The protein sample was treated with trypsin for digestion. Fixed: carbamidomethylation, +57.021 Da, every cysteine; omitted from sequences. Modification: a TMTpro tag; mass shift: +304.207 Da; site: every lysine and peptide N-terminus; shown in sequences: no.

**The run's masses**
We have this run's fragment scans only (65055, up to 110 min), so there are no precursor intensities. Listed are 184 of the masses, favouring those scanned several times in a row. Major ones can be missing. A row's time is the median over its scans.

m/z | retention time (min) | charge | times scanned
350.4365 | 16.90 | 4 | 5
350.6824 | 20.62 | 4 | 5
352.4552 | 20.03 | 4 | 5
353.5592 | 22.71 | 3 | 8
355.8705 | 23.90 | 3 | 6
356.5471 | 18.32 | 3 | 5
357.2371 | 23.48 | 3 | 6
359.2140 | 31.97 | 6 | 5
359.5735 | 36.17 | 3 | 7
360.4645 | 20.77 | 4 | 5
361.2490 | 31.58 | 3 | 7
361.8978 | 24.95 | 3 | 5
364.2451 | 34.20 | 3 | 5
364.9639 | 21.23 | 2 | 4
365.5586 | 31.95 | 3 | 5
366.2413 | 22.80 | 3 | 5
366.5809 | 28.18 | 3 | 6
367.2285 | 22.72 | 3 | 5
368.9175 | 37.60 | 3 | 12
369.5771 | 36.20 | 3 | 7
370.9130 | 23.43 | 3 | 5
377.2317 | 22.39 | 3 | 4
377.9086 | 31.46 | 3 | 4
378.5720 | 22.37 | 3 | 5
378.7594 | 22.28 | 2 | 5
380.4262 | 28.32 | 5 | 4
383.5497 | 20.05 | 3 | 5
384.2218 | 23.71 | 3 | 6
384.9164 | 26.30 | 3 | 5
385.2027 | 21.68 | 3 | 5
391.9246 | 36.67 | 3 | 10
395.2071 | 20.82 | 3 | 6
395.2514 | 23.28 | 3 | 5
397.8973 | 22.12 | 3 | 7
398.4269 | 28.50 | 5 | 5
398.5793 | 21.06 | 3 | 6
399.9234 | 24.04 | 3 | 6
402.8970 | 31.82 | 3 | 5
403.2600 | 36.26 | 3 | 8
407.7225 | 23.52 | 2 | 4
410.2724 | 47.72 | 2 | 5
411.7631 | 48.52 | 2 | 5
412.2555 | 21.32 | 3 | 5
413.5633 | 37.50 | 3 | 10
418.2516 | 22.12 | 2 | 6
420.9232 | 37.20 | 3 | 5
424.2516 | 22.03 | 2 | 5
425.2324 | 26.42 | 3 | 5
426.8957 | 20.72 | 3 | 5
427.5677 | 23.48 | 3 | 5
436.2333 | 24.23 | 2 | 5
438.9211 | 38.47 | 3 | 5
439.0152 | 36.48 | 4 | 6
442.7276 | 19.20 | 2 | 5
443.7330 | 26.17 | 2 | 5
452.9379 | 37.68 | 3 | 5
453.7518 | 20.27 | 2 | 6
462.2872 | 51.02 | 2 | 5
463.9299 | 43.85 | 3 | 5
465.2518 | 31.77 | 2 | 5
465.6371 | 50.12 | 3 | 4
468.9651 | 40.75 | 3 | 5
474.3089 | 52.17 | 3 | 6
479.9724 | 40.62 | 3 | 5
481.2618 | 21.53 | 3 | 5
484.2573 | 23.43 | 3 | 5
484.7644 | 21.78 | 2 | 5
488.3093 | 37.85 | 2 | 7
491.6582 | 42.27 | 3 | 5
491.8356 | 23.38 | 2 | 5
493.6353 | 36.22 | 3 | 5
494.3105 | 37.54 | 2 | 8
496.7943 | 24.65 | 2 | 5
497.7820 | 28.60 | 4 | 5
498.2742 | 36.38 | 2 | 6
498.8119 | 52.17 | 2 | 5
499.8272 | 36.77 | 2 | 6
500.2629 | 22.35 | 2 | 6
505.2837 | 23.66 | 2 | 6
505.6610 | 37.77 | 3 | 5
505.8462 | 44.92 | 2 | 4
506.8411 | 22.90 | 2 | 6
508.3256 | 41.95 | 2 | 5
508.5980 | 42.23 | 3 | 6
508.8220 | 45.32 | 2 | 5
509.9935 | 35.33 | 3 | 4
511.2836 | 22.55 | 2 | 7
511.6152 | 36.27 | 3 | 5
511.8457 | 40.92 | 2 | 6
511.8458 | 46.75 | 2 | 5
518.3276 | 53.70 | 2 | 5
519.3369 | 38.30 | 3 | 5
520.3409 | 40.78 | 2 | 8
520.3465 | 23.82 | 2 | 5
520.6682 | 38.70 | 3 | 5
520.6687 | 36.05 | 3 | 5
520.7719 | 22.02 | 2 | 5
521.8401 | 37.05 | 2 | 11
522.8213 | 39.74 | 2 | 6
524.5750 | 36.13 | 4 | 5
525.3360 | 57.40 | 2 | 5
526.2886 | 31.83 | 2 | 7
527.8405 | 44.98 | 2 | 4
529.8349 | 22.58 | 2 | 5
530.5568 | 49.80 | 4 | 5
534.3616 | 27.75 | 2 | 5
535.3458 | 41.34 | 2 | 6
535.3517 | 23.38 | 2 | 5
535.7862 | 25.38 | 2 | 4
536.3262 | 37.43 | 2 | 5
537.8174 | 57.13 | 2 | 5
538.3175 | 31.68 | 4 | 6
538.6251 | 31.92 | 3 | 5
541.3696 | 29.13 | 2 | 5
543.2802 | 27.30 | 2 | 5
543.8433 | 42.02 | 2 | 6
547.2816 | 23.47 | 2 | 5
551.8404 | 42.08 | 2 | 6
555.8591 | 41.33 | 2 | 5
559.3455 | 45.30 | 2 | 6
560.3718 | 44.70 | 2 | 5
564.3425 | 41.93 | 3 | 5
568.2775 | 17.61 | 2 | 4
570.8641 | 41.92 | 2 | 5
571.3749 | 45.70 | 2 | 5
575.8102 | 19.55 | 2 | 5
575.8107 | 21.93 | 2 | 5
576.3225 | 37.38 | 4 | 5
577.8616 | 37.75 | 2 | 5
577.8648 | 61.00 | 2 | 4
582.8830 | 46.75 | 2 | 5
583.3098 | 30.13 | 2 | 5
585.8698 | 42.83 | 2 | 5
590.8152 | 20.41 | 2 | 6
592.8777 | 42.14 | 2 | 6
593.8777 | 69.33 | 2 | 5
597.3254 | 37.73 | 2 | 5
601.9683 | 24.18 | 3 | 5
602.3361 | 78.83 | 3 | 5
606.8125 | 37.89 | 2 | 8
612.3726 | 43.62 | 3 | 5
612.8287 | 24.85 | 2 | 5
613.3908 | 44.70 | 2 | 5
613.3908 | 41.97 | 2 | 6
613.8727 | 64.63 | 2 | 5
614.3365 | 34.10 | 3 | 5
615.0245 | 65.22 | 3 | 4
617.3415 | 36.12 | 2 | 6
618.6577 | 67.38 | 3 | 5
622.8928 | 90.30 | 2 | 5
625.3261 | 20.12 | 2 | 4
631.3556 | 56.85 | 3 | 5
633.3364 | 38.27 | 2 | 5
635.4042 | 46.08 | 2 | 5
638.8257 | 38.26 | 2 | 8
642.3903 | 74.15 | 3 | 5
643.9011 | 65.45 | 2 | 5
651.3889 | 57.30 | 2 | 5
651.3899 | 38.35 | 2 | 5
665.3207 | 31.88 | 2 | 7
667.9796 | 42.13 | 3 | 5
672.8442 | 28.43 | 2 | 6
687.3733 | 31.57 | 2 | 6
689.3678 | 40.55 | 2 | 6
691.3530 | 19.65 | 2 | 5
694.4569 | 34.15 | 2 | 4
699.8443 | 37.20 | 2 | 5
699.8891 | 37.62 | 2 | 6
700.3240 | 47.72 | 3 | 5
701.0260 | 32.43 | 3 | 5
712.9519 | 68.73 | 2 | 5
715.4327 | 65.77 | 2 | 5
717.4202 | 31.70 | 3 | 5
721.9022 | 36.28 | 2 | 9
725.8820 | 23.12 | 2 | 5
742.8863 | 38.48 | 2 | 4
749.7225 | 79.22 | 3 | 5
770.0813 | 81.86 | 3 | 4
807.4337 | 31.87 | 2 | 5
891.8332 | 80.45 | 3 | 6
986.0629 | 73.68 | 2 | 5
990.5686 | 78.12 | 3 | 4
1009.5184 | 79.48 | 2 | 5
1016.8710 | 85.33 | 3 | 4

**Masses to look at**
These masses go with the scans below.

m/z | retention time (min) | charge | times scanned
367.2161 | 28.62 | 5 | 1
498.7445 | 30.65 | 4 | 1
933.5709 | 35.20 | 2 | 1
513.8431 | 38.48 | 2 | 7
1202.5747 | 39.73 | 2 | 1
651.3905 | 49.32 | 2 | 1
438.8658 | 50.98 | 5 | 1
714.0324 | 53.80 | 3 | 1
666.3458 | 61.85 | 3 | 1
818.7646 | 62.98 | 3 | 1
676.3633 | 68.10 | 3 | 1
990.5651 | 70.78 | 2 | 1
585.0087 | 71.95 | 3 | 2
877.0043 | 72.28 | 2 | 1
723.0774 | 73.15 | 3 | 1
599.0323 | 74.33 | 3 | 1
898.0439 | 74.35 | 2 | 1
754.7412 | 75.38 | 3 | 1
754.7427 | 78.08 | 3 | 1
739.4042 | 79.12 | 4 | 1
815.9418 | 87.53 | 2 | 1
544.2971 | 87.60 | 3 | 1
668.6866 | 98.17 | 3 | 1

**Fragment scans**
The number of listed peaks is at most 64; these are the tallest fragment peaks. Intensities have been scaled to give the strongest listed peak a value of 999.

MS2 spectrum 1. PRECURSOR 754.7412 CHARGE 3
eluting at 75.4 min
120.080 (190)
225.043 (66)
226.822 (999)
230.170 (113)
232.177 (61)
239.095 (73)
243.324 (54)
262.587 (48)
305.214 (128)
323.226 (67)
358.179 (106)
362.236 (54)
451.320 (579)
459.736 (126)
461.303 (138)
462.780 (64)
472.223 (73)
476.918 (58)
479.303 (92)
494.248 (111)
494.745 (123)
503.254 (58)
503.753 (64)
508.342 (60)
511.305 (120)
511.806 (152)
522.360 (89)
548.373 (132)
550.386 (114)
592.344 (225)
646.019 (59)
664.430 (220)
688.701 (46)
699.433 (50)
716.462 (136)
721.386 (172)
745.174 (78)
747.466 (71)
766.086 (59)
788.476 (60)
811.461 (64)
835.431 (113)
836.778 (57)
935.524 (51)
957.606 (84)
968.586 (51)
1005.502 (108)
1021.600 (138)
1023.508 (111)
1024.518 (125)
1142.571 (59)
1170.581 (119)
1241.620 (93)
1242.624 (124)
Fragment annotation: 451.32 -> y(1)+ +K | 550.39 -> y(2)+ +V | 664.43 -> y(3)+ +N | 811.46 -> y(4)+ +M[Oxidation] | 462.78 -> y(5)++ +L | 1021.60 -> y(6)+ +P | 511.31 -> y(6)++ | 362.24 -> b(1)+ +G | 461.30 -> b(2)+ +V | 592.34 -> b(3)+ +M | 721.39 -> b(4)+ +E | 835.43 -> b(5)+ +N | 1023.51 -> b(7)+ +TS | 1170.58 -> b(8)+ +F | 1241.62 -> b(9)+ +A | 747.47 -> y(4)-CH4SO+ | 957.61 -> y(6)-CH4SO+ | 479.30 -> y(6)-CH4SO++ | 1005.50 -> b(7)-H2O+ | 358.18 -> internal PLM[Oxidation] | 472.22 -> internal PLM[Oxidation]N | 120.08 -> imm F | 305.21 -> whole tag | 511.81 -> y(6)++ isotope | 1024.52 -> b(7)+ isotope | 1242.62 -> b(9)+ isotope
Suggested sequence: GVMENTSFAPLM[Oxidation]NVK
Confidence: 99%

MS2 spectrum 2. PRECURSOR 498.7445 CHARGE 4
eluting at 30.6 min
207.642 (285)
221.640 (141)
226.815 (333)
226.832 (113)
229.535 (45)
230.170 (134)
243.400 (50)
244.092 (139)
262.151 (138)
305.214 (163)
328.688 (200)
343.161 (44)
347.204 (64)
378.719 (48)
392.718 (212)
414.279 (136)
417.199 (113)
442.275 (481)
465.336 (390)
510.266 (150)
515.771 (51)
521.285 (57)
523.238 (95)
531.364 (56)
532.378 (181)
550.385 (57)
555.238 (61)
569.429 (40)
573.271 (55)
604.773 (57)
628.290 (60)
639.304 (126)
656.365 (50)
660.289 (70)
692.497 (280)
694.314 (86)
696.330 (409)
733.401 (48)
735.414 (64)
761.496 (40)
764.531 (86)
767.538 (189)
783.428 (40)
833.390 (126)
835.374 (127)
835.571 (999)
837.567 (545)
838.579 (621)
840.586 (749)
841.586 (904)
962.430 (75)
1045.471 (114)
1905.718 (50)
Fragment annotation: 347.20 -> y(3)+ +ATR | 510.27 -> y(4)+ +Y | 639.30 -> y(5)+ +E | 696.33 -> y(6)+ +G | 833.39 -> y(7)+ +H | 417.20 -> y(7)++ | 962.43 -> y(8)+ +E | 555.24 -> y(9)++ +M[Oxidation] | 604.77 -> y(10)++ +V | 442.28 -> b(1)+ +H | 221.64 -> b(1)++ | 656.37 -> b(3)+ +VD | 328.69 -> b(3)++ | 392.72 -> b(4)++ +Q | 515.77 -> b(6)++ +VM[Oxidation] | 1045.47 -> y(9)-CH4SO+ | 523.24 -> y(9)-CH4SO++ | 660.29 -> y(11)-NH3++ | 414.28 -> a(1)+ | 343.16 -> internal VDQ | 305.21 -> whole tag
Suggested sequence: HVDQVM[Oxidation]EHGEYATR
Confidence: 99%

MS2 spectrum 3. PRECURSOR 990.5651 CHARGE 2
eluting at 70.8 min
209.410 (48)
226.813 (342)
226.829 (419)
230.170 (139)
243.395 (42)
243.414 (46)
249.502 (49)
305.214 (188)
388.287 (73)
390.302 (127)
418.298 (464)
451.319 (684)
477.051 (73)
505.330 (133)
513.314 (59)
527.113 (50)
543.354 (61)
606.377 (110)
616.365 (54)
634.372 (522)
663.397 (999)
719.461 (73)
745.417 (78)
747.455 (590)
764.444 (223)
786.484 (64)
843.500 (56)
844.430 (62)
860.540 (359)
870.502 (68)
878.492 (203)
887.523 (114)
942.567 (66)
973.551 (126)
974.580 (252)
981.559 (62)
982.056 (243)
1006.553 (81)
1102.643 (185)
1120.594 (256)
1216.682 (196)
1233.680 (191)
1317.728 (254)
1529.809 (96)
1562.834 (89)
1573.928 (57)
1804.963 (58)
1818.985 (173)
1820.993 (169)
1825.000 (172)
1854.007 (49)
Fragment annotation: 451.32 -> y(1)+ +K | 663.40 -> y(3)+ +PD | 764.44 -> y(4)+ +T | 878.49 -> y(5)+ +N | 1006.55 -> y(6)+ +Q | 1120.59 -> y(7)+ +N | 1233.68 -> y(8)+ +L | 1562.83 -> y(11)+ +SEI | 418.30 -> b(1)+ +I | 505.33 -> b(2)+ +S | 634.37 -> b(3)+ +E | 747.46 -> b(4)+ +I | 860.54 -> b(5)+ +L | 974.58 -> b(6)+ +N | 1102.64 -> b(7)+ +Q | 1216.68 -> b(8)+ +N | 1317.73 -> b(9)+ +T | 1529.81 -> b(11)+ +PD | 616.37 -> b(3)-H2O+ | 390.30 -> a(1)+ | 606.38 -> a(3)+ | 719.46 -> a(4)+ | 981.56 -> precursor-H2O++ | 982.06 -> precursor-NH3++ | 305.21 -> whole tag
Suggested sequence: ISEILNQNTPDK
Confidence: 99%

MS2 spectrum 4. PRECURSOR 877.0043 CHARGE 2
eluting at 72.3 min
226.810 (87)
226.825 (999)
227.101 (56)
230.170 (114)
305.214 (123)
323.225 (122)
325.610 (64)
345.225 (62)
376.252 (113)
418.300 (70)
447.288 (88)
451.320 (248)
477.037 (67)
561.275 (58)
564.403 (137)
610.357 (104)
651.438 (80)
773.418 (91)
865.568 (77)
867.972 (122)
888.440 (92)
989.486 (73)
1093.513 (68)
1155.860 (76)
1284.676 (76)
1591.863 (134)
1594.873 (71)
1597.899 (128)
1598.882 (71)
Fragment annotation: 451.32 -> y(1)+ +K | 564.40 -> y(2)+ +L | 651.44 -> y(3)+ +S | 865.57 -> y(5)+ +TL | 376.25 -> b(1)+ +A | 447.29 -> b(2)+ +A | 610.36 -> b(3)+ +Y | 773.42 -> b(4)+ +Y | 888.44 -> b(5)+ +D | 989.49 -> b(6)+ +T | 1284.68 -> b(9)-H2O+ | 305.21 -> whole tag
Suggested sequence: AAYYDTLSLK
Confidence: 99%

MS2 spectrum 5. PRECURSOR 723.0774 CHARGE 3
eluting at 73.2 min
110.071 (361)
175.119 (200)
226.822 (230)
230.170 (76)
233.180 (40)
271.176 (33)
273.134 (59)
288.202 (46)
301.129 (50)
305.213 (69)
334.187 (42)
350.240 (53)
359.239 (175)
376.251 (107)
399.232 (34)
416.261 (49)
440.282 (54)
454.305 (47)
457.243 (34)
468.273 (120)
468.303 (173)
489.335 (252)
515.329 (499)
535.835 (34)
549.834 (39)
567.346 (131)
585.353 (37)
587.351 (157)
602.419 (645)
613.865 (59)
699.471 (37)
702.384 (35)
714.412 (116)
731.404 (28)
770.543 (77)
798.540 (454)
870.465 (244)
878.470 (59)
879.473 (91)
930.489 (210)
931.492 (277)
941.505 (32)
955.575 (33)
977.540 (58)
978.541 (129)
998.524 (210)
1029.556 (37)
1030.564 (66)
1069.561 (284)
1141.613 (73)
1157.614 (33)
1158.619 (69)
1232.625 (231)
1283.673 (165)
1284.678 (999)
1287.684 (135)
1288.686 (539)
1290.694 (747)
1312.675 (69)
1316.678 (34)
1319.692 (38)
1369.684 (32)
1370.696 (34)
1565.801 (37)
Fragment annotation: 175.12 -> y(1)+ +R | 288.20 -> y(2)+ +I | 359.24 -> y(3)+ +A | 587.35 -> y(5)+ +ID | 870.47 -> y(8)+ +PAD | 941.51 -> y(9)+ +A | 998.52 -> y(10)+ +G | 1069.56 -> y(11)+ +A | 1232.63 -> y(12)+ +Y | 1369.68 -> y(13)+ +H | 1565.80 -> y(15)+ +PV | 376.25 -> b(1)+ +A | 489.34 -> b(2)+ +I | 602.42 -> b(3)+ +I | 699.47 -> b(4)+ +P | 798.54 -> b(5)+ +V | 468.30 -> b(6)++ +H | 549.83 -> b(7)++ +Y | 585.35 -> b(8)++ +A | 613.87 -> b(9)++ +G | 271.18 -> y(2)-NH3+ | 457.24 -> y(4)-NH3+ | 770.54 -> a(5)+ | 273.13 -> internal HY-CO | 301.13 -> internal HY | 334.19 -> internal PVH | 110.07 -> imm H | 305.21 -> whole tag | 1370.70 -> y(13)+ isotope
Suggested sequence: AIIPVHYAGAPADIDAIR
Confidence: 99%
Likely interfering peptide: YVFTDVQLR (2+), giving 416.26 -> y(3)+ | 515.33 -> y(4)+ | 567.35 -> b(2)+ | 714.41 -> b(3)+ | 731.40 -> y(6)+ | 878.47 -> y(7)+ | 930.49 -> b(5)+ | 977.54 -> y(8)+ | 1029.56 -> b(6)+ | 1157.61 -> b(7)+

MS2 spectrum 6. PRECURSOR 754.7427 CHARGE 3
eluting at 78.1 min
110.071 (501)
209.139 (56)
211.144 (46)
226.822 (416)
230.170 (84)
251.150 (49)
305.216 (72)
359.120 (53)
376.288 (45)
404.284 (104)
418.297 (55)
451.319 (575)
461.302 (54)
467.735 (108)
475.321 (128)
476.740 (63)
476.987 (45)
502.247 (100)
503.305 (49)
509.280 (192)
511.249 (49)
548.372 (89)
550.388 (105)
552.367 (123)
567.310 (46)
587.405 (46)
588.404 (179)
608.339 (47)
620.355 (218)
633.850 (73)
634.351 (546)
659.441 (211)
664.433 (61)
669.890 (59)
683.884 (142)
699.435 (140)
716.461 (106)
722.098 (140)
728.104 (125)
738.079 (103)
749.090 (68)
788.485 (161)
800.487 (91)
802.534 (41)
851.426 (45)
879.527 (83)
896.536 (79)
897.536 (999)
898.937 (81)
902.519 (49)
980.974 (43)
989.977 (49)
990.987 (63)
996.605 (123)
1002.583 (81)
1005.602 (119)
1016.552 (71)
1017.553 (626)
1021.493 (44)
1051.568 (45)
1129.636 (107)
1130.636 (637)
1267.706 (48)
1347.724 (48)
Same precursor as scan 1, but 3 min later. A modification may sit on another residue here, which would move the fragments between the two sites. Recurring here: scan 1's b(2)+, y(1)+, y(2)+ and y(3)+.
Fragment annotation: 451.32 -> y(1)+ +K | 550.39 -> y(2)+ +V | 664.43 -> y(3)+ +N | 1005.60 -> y(6)+ +PLM | 503.31 -> y(6)++ | 461.30 -> b(2)+ +GV | 608.34 -> b(3)+ +M[Oxidation] | 851.43 -> b(5)+ +EN | 1021.49 -> b(7)-H2O+ | 305.22 -> whole tag
Suggested sequence: GVM[Oxidation]ENTSFAPLMNVK
Confidence: 90%
Likely interfering peptide: VALAENDLHVPTFTK (3+), giving 475.32 -> b(2)+ | 552.37 -> y(2)+ | 588.40 -> b(3)+ | 659.44 -> b(4)+ | 699.44 -> y(3)+ | 788.49 -> b(5)+ | 800.49 -> y(4)+ | 897.54 -> y(5)+ | 902.52 -> b(6)+ | 996.61 -> y(6)+ | 1017.55 -> b(7)+ | 1130.64 -> b(8)+

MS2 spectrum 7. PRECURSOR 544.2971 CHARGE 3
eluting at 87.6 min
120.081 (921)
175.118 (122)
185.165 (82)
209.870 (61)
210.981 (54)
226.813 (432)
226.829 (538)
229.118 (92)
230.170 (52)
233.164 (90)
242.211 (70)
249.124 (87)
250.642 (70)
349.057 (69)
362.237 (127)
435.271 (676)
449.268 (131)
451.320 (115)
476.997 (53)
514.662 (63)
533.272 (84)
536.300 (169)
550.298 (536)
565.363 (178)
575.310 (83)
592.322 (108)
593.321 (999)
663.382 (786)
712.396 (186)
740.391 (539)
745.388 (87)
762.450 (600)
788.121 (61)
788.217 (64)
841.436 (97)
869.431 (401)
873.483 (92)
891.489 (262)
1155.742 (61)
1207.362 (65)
Fragment annotation: 175.12 -> y(1)+ +R | 435.27 -> y(3)+ +FI | 550.30 -> y(4)+ +D | 663.38 -> y(5)+ +L | 762.45 -> y(6)+ +V | 891.49 -> y(7)+ +E | 362.24 -> b(1)+ +G | 449.27 -> b(2)+ +S | 536.30 -> b(3)+ +S | 593.32 -> b(4)+ +G | 740.39 -> b(5)+ +F | 869.43 -> b(6)+ +E | 533.27 -> y(4)-NH3+ | 873.48 -> y(7)-H2O+ | 575.31 -> b(4)-H2O+ | 712.40 -> a(5)+ | 841.44 -> a(6)+ | 229.12 -> internal EV | 120.08 -> imm F
Suggested sequence: GSSGFEVLDFIR
Confidence: 99%

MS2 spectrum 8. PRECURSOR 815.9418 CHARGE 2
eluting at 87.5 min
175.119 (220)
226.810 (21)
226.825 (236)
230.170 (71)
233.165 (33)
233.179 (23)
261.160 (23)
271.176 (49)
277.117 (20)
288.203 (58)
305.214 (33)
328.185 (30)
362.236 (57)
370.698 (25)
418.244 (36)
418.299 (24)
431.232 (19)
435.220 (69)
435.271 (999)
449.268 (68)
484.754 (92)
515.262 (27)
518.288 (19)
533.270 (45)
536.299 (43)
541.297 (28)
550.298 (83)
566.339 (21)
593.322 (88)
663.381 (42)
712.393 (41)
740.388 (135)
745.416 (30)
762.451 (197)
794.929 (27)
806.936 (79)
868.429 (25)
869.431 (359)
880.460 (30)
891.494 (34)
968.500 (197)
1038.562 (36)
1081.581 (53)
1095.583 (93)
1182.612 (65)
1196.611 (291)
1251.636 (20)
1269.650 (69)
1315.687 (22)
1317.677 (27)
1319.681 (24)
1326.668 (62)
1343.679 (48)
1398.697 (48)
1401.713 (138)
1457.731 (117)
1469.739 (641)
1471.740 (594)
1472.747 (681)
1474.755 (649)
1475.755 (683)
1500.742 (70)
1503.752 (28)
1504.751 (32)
Same neutral mass as scan 7, at another charge and at about the same time. Recurring here: scan 7's b(5)+, b(6)+, y(1)+, y(3)+, y(4)+, y(5)+, y(6)+ and y(7)+.
Fragment annotation: 175.12 -> y(1)+ +R | 288.20 -> y(2)+ +I | 435.27 -> y(3)+ +F | 550.30 -> y(4)+ +D | 663.38 -> y(5)+ +L | 762.45 -> y(6)+ +V | 891.49 -> y(7)+ +E | 1038.56 -> y(8)+ +F | 1095.58 -> y(9)+ +G | 1182.61 -> y(10)+ +S | 1269.65 -> y(11)+ +S | 362.24 -> b(1)+ +G | 449.27 -> b(2)+ +S | 536.30 -> b(3)+ +S | 593.32 -> b(4)+ +G | 740.39 -> b(5)+ +F | 869.43 -> b(6)+ +E | 968.50 -> b(7)+ +V | 1081.58 -> b(8)+ +L | 1196.61 -> b(9)+ +D | 1343.68 -> b(10)+ +F | 271.18 -> y(2)-NH3+ | 418.24 -> y(3)-NH3+ | 533.27 -> y(4)-NH3+ | 1251.64 -> y(11)-H2O+ | 518.29 -> b(3)-H2O+ | 712.39 -> a(5)+ | 1315.69 -> a(10)+ | 806.94 -> precursor-H2O++ | 233.17 -> internal FI-CO | 261.16 -> internal FI | 277.12 -> internal FE | 328.19 -> internal VLD | 305.21 -> whole tag
Suggested sequence: GSSGFEVLDFIR
Confidence: 99%

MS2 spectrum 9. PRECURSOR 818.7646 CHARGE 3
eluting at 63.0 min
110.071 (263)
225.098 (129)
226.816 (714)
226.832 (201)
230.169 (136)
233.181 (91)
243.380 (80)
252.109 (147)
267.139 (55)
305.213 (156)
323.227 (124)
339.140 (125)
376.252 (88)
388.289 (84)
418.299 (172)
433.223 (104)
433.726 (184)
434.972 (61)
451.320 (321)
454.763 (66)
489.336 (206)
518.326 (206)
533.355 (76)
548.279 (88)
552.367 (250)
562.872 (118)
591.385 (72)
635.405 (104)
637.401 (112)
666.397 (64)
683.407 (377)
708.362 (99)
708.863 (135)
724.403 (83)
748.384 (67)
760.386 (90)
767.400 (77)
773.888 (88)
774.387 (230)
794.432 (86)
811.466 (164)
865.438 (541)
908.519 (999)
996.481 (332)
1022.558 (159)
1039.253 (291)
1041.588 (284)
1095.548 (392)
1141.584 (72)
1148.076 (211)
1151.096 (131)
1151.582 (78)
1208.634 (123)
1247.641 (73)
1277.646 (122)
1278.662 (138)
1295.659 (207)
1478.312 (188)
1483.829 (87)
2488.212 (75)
Fragment annotation: 451.32 -> y(1)+ +K | 552.37 -> y(2)+ +T | 683.41 -> y(3)+ +M | 811.47 -> y(4)+ +Q | 908.52 -> y(5)+ +P | 454.76 -> y(5)++ | 1022.56 -> y(6)+ +N | 418.30 -> b(1)+ +L | 489.34 -> b(2)+ +A | 865.44 -> b(5)+ +TCD | 996.48 -> b(6)+ +M | 1095.55 -> b(7)+ +V | 1208.63 -> b(8)+ +I | 1295.66 -> b(9)+ +S | 773.89 -> b(11)++ +HN | 794.43 -> y(4)-NH3+ | 1277.65 -> b(9)-H2O+ | 225.10 -> internal SH | 252.11 -> internal HN | 339.14 -> internal SHN | 110.07 -> imm H | 305.21 -> whole tag
Suggested sequence: LATCDMVISHNPQMTK
Confidence: 99%

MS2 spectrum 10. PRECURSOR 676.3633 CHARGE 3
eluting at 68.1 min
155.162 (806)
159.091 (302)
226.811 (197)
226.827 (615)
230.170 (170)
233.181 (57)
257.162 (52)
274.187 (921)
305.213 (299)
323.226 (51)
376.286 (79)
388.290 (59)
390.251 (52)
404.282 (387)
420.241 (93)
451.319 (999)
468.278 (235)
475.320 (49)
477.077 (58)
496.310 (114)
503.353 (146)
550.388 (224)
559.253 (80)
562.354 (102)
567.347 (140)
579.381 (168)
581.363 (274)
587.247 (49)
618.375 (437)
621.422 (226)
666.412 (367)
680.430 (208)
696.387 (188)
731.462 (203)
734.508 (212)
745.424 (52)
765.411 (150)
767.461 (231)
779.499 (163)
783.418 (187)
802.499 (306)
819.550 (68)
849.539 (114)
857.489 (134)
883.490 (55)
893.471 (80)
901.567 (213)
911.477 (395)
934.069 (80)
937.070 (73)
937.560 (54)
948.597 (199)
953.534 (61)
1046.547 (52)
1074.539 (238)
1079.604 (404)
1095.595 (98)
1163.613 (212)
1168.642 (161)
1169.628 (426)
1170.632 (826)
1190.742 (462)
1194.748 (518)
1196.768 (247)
Fragment annotation: 451.32 -> y(1)+ +K | 579.38 -> y(2)+ +Q | 666.41 -> y(3)+ +S | 767.46 -> y(4)+ +T | 953.53 -> y(5)+ +W | 468.28 -> b(1)+ +Y | 581.36 -> b(2)+ +I | 696.39 -> b(3)+ +N[Deamidated] | 783.42 -> b(4)+ +S | 911.48 -> b(5)+ +Q | 1074.54 -> b(6)+ +Y | 562.35 -> y(2)-NH3+ | 765.41 -> b(4)-H2O+ | 893.47 -> b(5)-H2O+ | 1046.55 -> a(6)+ | 159.09 -> imm W | 305.21 -> whole tag
Suggested sequence: YIN[Deamidated]SQYWTSQK
Confidence: 99%

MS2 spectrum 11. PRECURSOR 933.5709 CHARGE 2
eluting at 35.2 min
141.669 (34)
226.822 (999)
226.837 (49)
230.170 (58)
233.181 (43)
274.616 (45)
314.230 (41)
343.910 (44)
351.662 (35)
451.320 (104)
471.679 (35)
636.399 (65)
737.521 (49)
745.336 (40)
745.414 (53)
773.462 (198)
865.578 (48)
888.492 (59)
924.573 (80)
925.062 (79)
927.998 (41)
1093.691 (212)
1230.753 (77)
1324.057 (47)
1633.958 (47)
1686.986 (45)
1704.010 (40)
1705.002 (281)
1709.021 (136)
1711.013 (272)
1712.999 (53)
Fragment annotation: 451.32 -> y(1)+ +K | 636.40 -> y(3)+ +GQ | 773.46 -> y(4)+ +H | 888.49 -> y(5)+ +D | 737.52 -> b(1)+ +K | 865.58 -> b(2)+ +Q | 1093.69 -> b(4)+ +LD | 1230.75 -> b(5)+ +H | 924.57 -> precursor-H2O++ | 925.06 -> precursor-NH3++
Suggested sequence: KQLDHGQK
Confidence: 99%

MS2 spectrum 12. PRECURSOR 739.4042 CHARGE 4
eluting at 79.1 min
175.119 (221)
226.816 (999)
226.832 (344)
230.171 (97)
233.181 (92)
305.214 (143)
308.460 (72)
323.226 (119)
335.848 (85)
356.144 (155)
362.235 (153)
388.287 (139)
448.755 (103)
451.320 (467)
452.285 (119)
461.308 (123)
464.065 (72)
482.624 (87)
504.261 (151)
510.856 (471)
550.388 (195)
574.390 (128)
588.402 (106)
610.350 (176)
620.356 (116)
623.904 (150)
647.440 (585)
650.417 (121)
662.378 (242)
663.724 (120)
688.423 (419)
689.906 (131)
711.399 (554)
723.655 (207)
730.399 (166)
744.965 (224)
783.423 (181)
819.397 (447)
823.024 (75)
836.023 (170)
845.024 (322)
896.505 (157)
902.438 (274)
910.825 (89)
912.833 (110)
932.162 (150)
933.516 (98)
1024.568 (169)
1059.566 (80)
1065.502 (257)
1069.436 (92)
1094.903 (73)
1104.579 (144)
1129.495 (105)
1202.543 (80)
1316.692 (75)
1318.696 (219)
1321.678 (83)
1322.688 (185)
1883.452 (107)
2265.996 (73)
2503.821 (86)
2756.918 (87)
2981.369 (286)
Fragment annotation: 175.12 -> y(1)+ +R | 819.40 -> y(7)+ | 1129.50 -> y(9)+ +YM[Oxidation] | 362.24 -> b(1)+ +G | 588.40 -> b(3)+ +LL | 510.86 -> b(4)++ +K | 623.90 -> b(6)++ +PE | 688.42 -> b(7)++ +E | 744.97 -> b(8)++ +I | 845.02 -> b(10)++ +VT | 663.72 -> b(12)+++ +HY | 902.44 -> y(8)-CH4SO+ | 1065.50 -> y(9)-CH4SO+ | 836.02 -> b(10)-H2O++ | 356.14 -> internal PEE | 305.21 -> whole tag
Suggested sequence: GLLKPEEIVTHYM[Oxidation]PFEEAAR
Confidence: 99%

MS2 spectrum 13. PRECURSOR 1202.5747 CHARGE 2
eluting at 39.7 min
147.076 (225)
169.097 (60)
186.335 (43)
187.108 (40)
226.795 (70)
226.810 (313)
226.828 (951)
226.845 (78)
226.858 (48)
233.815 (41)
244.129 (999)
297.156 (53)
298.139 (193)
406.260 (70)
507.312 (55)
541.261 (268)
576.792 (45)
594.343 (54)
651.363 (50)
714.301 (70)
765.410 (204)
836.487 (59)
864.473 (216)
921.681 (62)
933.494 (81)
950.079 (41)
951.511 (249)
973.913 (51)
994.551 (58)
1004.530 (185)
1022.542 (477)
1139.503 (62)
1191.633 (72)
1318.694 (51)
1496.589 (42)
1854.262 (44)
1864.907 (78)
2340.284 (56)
Fragment annotation: 147.08 -> y(1)+ +Q | 244.13 -> y(2)+ +P | 541.26 -> y(5)+ +PAE | 406.26 -> b(1)+ +T | 507.31 -> b(2)+ +T | 594.34 -> b(3)+ +S | 651.36 -> b(4)+ +G | 765.41 -> b(5)+ +N | 864.47 -> b(6)+ +V | 951.51 -> b(7)+ +S | 1022.54 -> b(8)+ +A | 1318.69 -> b(11)+ +PAQ | 933.49 -> b(7)-H2O+ | 1004.53 -> b(8)-H2O+ | 994.55 -> a(8)+ | 169.10 -> internal AP | 187.11 -> internal VS | 297.16 -> internal PAQ | 298.14 -> internal PAE
Suggested sequence: TTSGNVSAPAQSSQDGAPAEPQ
Confidence: 98%

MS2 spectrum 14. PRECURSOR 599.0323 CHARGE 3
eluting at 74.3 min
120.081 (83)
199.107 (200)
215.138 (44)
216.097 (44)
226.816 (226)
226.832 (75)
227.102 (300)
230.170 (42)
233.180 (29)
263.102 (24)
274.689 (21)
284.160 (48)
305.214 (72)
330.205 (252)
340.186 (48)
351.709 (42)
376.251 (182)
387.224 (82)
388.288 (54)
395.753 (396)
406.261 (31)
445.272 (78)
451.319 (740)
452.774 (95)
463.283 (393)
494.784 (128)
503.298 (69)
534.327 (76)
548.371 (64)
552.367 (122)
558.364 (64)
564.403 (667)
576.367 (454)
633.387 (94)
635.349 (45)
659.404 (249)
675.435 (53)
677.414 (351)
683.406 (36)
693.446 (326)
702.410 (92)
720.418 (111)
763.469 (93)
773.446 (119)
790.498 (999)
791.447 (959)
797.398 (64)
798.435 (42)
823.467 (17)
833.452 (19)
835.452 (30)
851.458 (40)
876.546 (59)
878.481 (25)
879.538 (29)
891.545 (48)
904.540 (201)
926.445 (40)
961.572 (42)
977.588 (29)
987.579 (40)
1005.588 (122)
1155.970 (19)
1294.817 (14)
Fragment annotation: 451.32 -> y(1)+ +K | 564.40 -> y(2)+ +L | 693.45 -> y(3)+ +E | 790.50 -> y(4)+ +P | 395.75 -> y(4)++ | 891.55 -> y(5)+ +T | 376.25 -> b(1)+ +A | 463.28 -> b(2)+ +S | 576.37 -> b(3)+ +L | 677.41 -> b(4)+ +T | 904.54 -> b(6)+ +NL | 1005.59 -> b(7)+ +T | 675.44 -> y(3)-H2O+ | 445.27 -> b(2)-H2O+ | 659.40 -> b(4)-H2O+ | 773.45 -> b(5)-H2O+ | 987.58 -> b(7)-H2O+ | 548.37 -> a(3)+ | 876.55 -> a(6)+ | 977.59 -> a(7)+ | 199.11 -> internal TP | 215.14 -> internal LT | 216.10 -> internal TN | 227.10 -> internal PE | 340.19 -> internal PEL | 305.21 -> whole tag
Suggested sequence: ASLTNLTPELK
Confidence: 99%
Likely interfering peptide: TQVSMFDMTK (3+), giving 552.37 -> y(2)+ | 633.39 -> b(3)+ | 683.41 -> y(3)+ | 720.42 -> b(4)+ | 798.44 -> y(4)+ | 851.46 -> b(5)+

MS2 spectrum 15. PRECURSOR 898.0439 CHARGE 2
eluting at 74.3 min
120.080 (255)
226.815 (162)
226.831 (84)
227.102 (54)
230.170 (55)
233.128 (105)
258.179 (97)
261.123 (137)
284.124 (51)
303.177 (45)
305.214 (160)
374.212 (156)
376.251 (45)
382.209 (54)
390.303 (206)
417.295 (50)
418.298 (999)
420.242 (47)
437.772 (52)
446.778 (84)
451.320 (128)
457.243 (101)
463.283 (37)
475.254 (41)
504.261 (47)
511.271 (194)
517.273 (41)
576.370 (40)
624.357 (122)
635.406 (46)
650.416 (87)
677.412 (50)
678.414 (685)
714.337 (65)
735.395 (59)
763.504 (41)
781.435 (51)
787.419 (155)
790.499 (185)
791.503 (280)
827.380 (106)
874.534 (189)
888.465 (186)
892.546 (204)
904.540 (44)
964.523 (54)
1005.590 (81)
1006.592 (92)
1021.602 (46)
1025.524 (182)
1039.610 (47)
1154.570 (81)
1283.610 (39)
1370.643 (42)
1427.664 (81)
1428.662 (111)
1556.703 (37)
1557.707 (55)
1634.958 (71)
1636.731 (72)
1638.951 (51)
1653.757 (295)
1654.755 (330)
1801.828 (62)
The same neutral mass as scan 14, in a different charge state and at about the same time. The peaks in common include scan 14's b(1)+, b(2)+, b(3)+, b(4)+, b(6)+, b(7)+, y(1)+ and y(4)+.
Fragment annotation: 451.32 -> y(1)+ +K | 790.50 -> y(4)+ +PEL | 376.25 -> b(1)+ +A | 463.28 -> b(2)+ +S | 576.37 -> b(3)+ +L | 677.41 -> b(4)+ +T | 904.54 -> b(6)+ +NL | 1005.59 -> b(7)+ +T | 305.21 -> whole tag | 1006.59 -> b(7)+ isotope
Suggested sequence: ASLTNLTPELK
Confidence: 90%
Likely interfering peptide: LPYITFPEGSEEHTYLHAQR (3+), giving 303.18 -> y(2)+ | 374.21 -> y(3)+ | 511.27 -> y(4)+ | 624.36 -> y(5)+ | 678.41 -> b(3)+ | 787.42 -> y(6)+ | 791.50 -> b(4)+ | 888.47 -> y(7)+ | 892.55 -> b(5)+ | 1025.52 -> y(8)+ | 1039.61 -> b(6)+ | 1154.57 -> y(9)+ | 1283.61 -> y(10)+ | 1370.64 -> y(11)+ | 1427.66 -> y(12)+ | 1556.70 -> y(13)+ | 1653.76 -> y(14)+

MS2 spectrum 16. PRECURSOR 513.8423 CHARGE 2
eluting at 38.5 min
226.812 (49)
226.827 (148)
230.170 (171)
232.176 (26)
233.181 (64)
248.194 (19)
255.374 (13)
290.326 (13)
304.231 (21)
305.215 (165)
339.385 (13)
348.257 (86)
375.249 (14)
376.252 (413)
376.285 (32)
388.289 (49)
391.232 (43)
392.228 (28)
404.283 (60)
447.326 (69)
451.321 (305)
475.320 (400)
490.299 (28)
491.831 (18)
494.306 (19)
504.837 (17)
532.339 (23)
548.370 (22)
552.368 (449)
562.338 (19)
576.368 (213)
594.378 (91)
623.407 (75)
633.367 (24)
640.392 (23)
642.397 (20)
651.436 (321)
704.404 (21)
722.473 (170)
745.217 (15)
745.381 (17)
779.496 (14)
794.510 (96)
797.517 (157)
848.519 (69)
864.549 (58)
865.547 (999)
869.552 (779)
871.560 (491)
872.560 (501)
Fragment annotation: none made
Suggested sequence: unidentified

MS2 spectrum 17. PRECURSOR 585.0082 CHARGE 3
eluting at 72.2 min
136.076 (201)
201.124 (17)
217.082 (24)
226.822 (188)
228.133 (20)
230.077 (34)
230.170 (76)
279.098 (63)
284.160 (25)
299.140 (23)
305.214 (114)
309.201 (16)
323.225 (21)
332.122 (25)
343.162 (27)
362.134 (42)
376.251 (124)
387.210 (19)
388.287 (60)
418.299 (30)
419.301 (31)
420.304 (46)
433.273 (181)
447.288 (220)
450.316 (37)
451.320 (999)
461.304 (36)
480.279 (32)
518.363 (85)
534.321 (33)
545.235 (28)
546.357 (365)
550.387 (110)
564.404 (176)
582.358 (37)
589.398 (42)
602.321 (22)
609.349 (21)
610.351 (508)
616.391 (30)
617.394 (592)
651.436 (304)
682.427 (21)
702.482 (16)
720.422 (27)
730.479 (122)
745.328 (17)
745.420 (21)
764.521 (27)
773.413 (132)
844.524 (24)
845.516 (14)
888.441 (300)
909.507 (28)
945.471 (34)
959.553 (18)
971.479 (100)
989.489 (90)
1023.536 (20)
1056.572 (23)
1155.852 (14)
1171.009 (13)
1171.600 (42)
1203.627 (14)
The same neutral mass as scan 4, at another charge and at about the same time. Recurring here: scan 4's b(2)+, b(3)+, b(4)+, b(5)+, b(6)+, y(1)+, y(2)+ and y(3)+.
Fragment annotation: 451.32 -> y(1)+ +K | 564.40 -> y(2)+ +L | 651.44 -> y(3)+ +S | 764.52 -> y(4)+ +L | 376.25 -> b(1)+ +A | 447.29 -> b(2)+ +A | 610.35 -> b(3)+ +Y | 773.41 -> b(4)+ +Y | 888.44 -> b(5)+ +D | 989.49 -> b(6)+ +T | 971.48 -> b(6)-H2O+ | 1171.60 -> b(8)-H2O+ | 582.36 -> a(3)+ | 745.42 -> a(4)+ | 201.12 -> internal LS | 217.08 -> internal DT | 279.10 -> internal YD | 136.08 -> imm Y | 305.21 -> whole tag
Suggested sequence: AAYYDTLSLK
Confidence: 99%

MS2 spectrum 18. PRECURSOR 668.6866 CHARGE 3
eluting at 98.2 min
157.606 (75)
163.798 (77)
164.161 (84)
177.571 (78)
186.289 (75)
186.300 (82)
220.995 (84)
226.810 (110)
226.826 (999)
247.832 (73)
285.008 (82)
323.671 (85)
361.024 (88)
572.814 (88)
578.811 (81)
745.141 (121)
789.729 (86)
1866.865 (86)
Fragment annotation: none made
Suggested sequence: none found

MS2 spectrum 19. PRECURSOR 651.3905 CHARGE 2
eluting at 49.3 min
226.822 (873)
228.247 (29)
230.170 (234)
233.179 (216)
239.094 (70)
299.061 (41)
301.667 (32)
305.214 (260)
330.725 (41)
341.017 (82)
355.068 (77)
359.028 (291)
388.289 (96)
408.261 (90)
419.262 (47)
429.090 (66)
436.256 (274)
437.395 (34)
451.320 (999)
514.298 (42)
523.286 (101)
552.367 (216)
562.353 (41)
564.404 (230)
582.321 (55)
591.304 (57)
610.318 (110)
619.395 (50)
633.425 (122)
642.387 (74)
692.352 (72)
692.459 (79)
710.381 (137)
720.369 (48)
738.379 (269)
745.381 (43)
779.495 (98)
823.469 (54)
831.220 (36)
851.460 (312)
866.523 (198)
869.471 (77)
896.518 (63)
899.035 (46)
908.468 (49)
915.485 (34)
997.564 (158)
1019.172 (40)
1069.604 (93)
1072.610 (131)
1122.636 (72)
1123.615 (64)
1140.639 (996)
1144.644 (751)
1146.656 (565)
Fragment annotation: none made
Suggested sequence: not identified

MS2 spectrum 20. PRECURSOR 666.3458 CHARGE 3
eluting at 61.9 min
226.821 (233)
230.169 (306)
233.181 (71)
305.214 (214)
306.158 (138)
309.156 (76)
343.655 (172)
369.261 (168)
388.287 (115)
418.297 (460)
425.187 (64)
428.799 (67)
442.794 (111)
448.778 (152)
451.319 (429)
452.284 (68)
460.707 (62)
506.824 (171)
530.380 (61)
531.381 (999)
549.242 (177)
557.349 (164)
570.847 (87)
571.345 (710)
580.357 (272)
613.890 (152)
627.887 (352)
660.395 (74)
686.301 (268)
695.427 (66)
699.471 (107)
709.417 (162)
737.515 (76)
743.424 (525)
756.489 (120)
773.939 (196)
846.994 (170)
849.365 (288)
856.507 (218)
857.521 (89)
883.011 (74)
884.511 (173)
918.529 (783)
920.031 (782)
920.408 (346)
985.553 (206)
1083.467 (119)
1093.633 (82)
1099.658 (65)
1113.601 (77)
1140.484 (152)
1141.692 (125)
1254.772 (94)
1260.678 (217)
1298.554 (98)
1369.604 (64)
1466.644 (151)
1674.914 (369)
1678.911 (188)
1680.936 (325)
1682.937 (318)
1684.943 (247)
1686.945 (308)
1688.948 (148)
Fragment annotation: 306.16 -> y(2)+ +RM | 549.24 -> y(4)+ +QD | 686.30 -> y(5)+ +H | 343.66 -> y(5)++ | 849.37 -> y(6)+ +Y | 425.19 -> y(6)++ | 920.41 -> y(7)+ +A | 460.71 -> y(7)++ | 1083.47 -> y(8)+ +Y | 1140.48 -> y(9)+ +G | 1298.55 -> y(11)+ +GT | 1369.60 -> y(12)+ +A | 1466.64 -> y(13)+ +P | 418.30 -> b(1)+ +L | 531.38 -> b(2)+ +I | 699.47 -> b(4)+ +PA | 756.49 -> b(5)+ +G | 305.21 -> whole tag
Suggested sequence: LIPAGTGYAYHQDRM
Confidence: 99%

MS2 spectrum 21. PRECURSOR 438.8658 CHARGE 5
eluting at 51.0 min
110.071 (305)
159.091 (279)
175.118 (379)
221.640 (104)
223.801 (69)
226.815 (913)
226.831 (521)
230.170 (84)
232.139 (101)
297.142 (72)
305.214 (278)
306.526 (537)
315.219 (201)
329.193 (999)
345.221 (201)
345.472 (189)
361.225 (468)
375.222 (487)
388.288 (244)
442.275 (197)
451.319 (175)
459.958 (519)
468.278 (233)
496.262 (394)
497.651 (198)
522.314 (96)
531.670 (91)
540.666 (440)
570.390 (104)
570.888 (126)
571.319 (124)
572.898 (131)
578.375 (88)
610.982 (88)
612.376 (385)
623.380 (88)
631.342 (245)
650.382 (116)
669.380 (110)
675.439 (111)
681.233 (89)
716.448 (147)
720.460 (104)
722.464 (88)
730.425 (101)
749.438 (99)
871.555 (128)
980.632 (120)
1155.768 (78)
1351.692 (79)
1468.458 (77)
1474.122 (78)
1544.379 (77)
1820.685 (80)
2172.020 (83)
Fragment annotation: 175.12 -> y(1)+ +R | 232.14 -> y(2)+ +G | 329.19 -> y(3)+ +P | 571.32 -> y(5)+ +IE | 623.38 -> y(8)++ +KLE | 442.28 -> b(1)+ +H | 221.64 -> b(1)++ | 612.38 -> b(3)+ +LG | 749.44 -> b(4)+ +H | 375.22 -> b(4)++ | 459.96 -> b(7)+++ +PVK | 497.65 -> b(8)+++ +L | 540.67 -> b(9)+++ +E | 675.44 -> internal KLE | 871.56 -> internal PVKLE | 110.07 -> imm H | 305.21 -> whole tag
Suggested sequence: HLGHPVKLEIEPGR
Confidence: 99%

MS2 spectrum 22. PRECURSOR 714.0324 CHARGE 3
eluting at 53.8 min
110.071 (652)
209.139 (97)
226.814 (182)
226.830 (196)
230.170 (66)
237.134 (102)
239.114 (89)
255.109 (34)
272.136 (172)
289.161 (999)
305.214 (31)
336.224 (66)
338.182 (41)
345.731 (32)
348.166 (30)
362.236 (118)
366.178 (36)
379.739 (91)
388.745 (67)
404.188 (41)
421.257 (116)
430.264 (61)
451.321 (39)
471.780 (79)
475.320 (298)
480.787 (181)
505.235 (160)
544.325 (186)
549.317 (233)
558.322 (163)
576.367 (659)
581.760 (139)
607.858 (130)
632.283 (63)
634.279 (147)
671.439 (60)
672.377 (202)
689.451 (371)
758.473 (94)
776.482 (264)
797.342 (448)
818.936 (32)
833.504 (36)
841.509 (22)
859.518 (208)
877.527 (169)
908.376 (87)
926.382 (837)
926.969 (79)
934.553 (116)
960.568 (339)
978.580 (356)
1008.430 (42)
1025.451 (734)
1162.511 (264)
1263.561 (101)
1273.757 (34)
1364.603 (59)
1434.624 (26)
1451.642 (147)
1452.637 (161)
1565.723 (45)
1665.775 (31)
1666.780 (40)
Fragment annotation: 289.16 -> y(2)+ +NR | 404.19 -> y(3)+ +D | 505.24 -> y(4)+ +T | 634.28 -> y(5)+ +E | 797.34 -> y(6)+ +Y | 926.38 -> y(7)+ +E | 1025.45 -> y(8)+ +V | 1162.51 -> y(9)+ +H | 581.76 -> y(9)++ | 1263.56 -> y(10)+ +T | 632.28 -> y(10)++ | 1364.60 -> y(11)+ +T | 1451.64 -> y(12)+ +S | 1665.78 -> y(14)+ +TI | 362.24 -> b(1)+ +G | 475.32 -> b(2)+ +I | 576.37 -> b(3)+ +T | 689.45 -> b(4)+ +I | 776.48 -> b(5)+ +S | 877.53 -> b(6)+ +T | 978.58 -> b(7)+ +T | 558.32 -> b(8)++ +H | 607.86 -> b(9)++ +V | 672.38 -> b(10)++ +E | 272.14 -> y(2)-NH3+ | 908.38 -> y(7)-H2O+ | 1008.43 -> y(8)-NH3+ | 1434.62 -> y(12)-NH3+ | 671.44 -> b(4)-H2O+ | 758.47 -> b(5)-H2O+ | 859.52 -> b(6)-H2O+ | 960.57 -> b(7)-H2O+ | 549.32 -> b(8)-H2O++ | 209.14 -> internal HV-CO | 237.13 -> internal HV | 239.11 -> internal TH | 338.18 -> internal THV | 348.17 -> internal HVE-H2O | 366.18 -> internal HVE | 110.07 -> imm H | 305.21 -> whole tag | 1452.64 -> y(12)+ isotope | 1666.78 -> y(14)+ isotope
Suggested sequence: GITISTTHVEYETDNR
Confidence: 99%

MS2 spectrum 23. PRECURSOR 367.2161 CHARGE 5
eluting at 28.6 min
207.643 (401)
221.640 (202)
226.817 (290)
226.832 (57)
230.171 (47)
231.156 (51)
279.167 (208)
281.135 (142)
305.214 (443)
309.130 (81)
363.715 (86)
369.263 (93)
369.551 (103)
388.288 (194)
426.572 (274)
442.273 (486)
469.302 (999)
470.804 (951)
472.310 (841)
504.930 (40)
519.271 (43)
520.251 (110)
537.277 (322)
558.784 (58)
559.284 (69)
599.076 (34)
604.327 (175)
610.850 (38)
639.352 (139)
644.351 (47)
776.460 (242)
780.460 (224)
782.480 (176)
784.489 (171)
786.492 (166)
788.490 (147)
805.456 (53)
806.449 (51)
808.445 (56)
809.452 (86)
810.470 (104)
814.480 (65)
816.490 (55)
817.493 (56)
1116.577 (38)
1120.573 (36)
Fragment annotation: 537.28 -> y(4)+ | 369.55 -> y(6)+++ +HK | 610.85 -> y(8)++ +GG | 639.35 -> y(9)++ +G | 426.57 -> y(9)+++ | 442.27 -> b(1)+ +H | 221.64 -> b(1)++ | 363.72 -> b(5)++ | 519.27 -> y(4)-H2O+ | 520.25 -> y(4)-NH3+ | 309.13 -> internal GGGH | 305.21 -> whole tag
Suggested sequence: HIGGGHKQAYR
Confidence: 95%

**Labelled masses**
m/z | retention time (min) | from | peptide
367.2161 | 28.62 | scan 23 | HIGGGHKQAYR
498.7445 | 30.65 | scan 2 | HVDQVM[Oxidation]EHGEYATR
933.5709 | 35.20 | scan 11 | KQLDHGQK
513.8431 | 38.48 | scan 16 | unknown
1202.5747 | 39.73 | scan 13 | TTSGNVSAPAQSSQDGAPAEPQ
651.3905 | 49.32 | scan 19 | unknown
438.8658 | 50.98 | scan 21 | HLGHPVKLEIEPGR
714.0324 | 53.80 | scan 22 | GITISTTHVEYETDNR
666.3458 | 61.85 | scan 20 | LIPAGTGYAYHQDRM
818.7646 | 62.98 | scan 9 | LATCDMVISHNPQMTK
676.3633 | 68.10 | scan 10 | YIN[Deamidated]SQYWTSQK
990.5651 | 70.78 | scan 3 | ISEILNQNTPDK
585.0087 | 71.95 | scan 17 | AAYYDTLSLK
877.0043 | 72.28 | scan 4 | AAYYDTLSLK
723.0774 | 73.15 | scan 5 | AIIPVHYAGAPADIDAIR
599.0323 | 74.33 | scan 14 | ASLTNLTPELK
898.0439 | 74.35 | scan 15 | ASLTNLTPELK
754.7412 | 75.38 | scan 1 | GVMENTSFAPLM[Oxidation]NVK
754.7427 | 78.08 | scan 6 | GVM[Oxidation]ENTSFAPLMNVK
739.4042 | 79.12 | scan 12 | GLLKPEEIVTHYM[Oxidation]PFEEAAR
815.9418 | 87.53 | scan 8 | GSSGFEVLDFIR
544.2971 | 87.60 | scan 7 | GSSGFEVLDFIR
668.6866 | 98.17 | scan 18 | unknown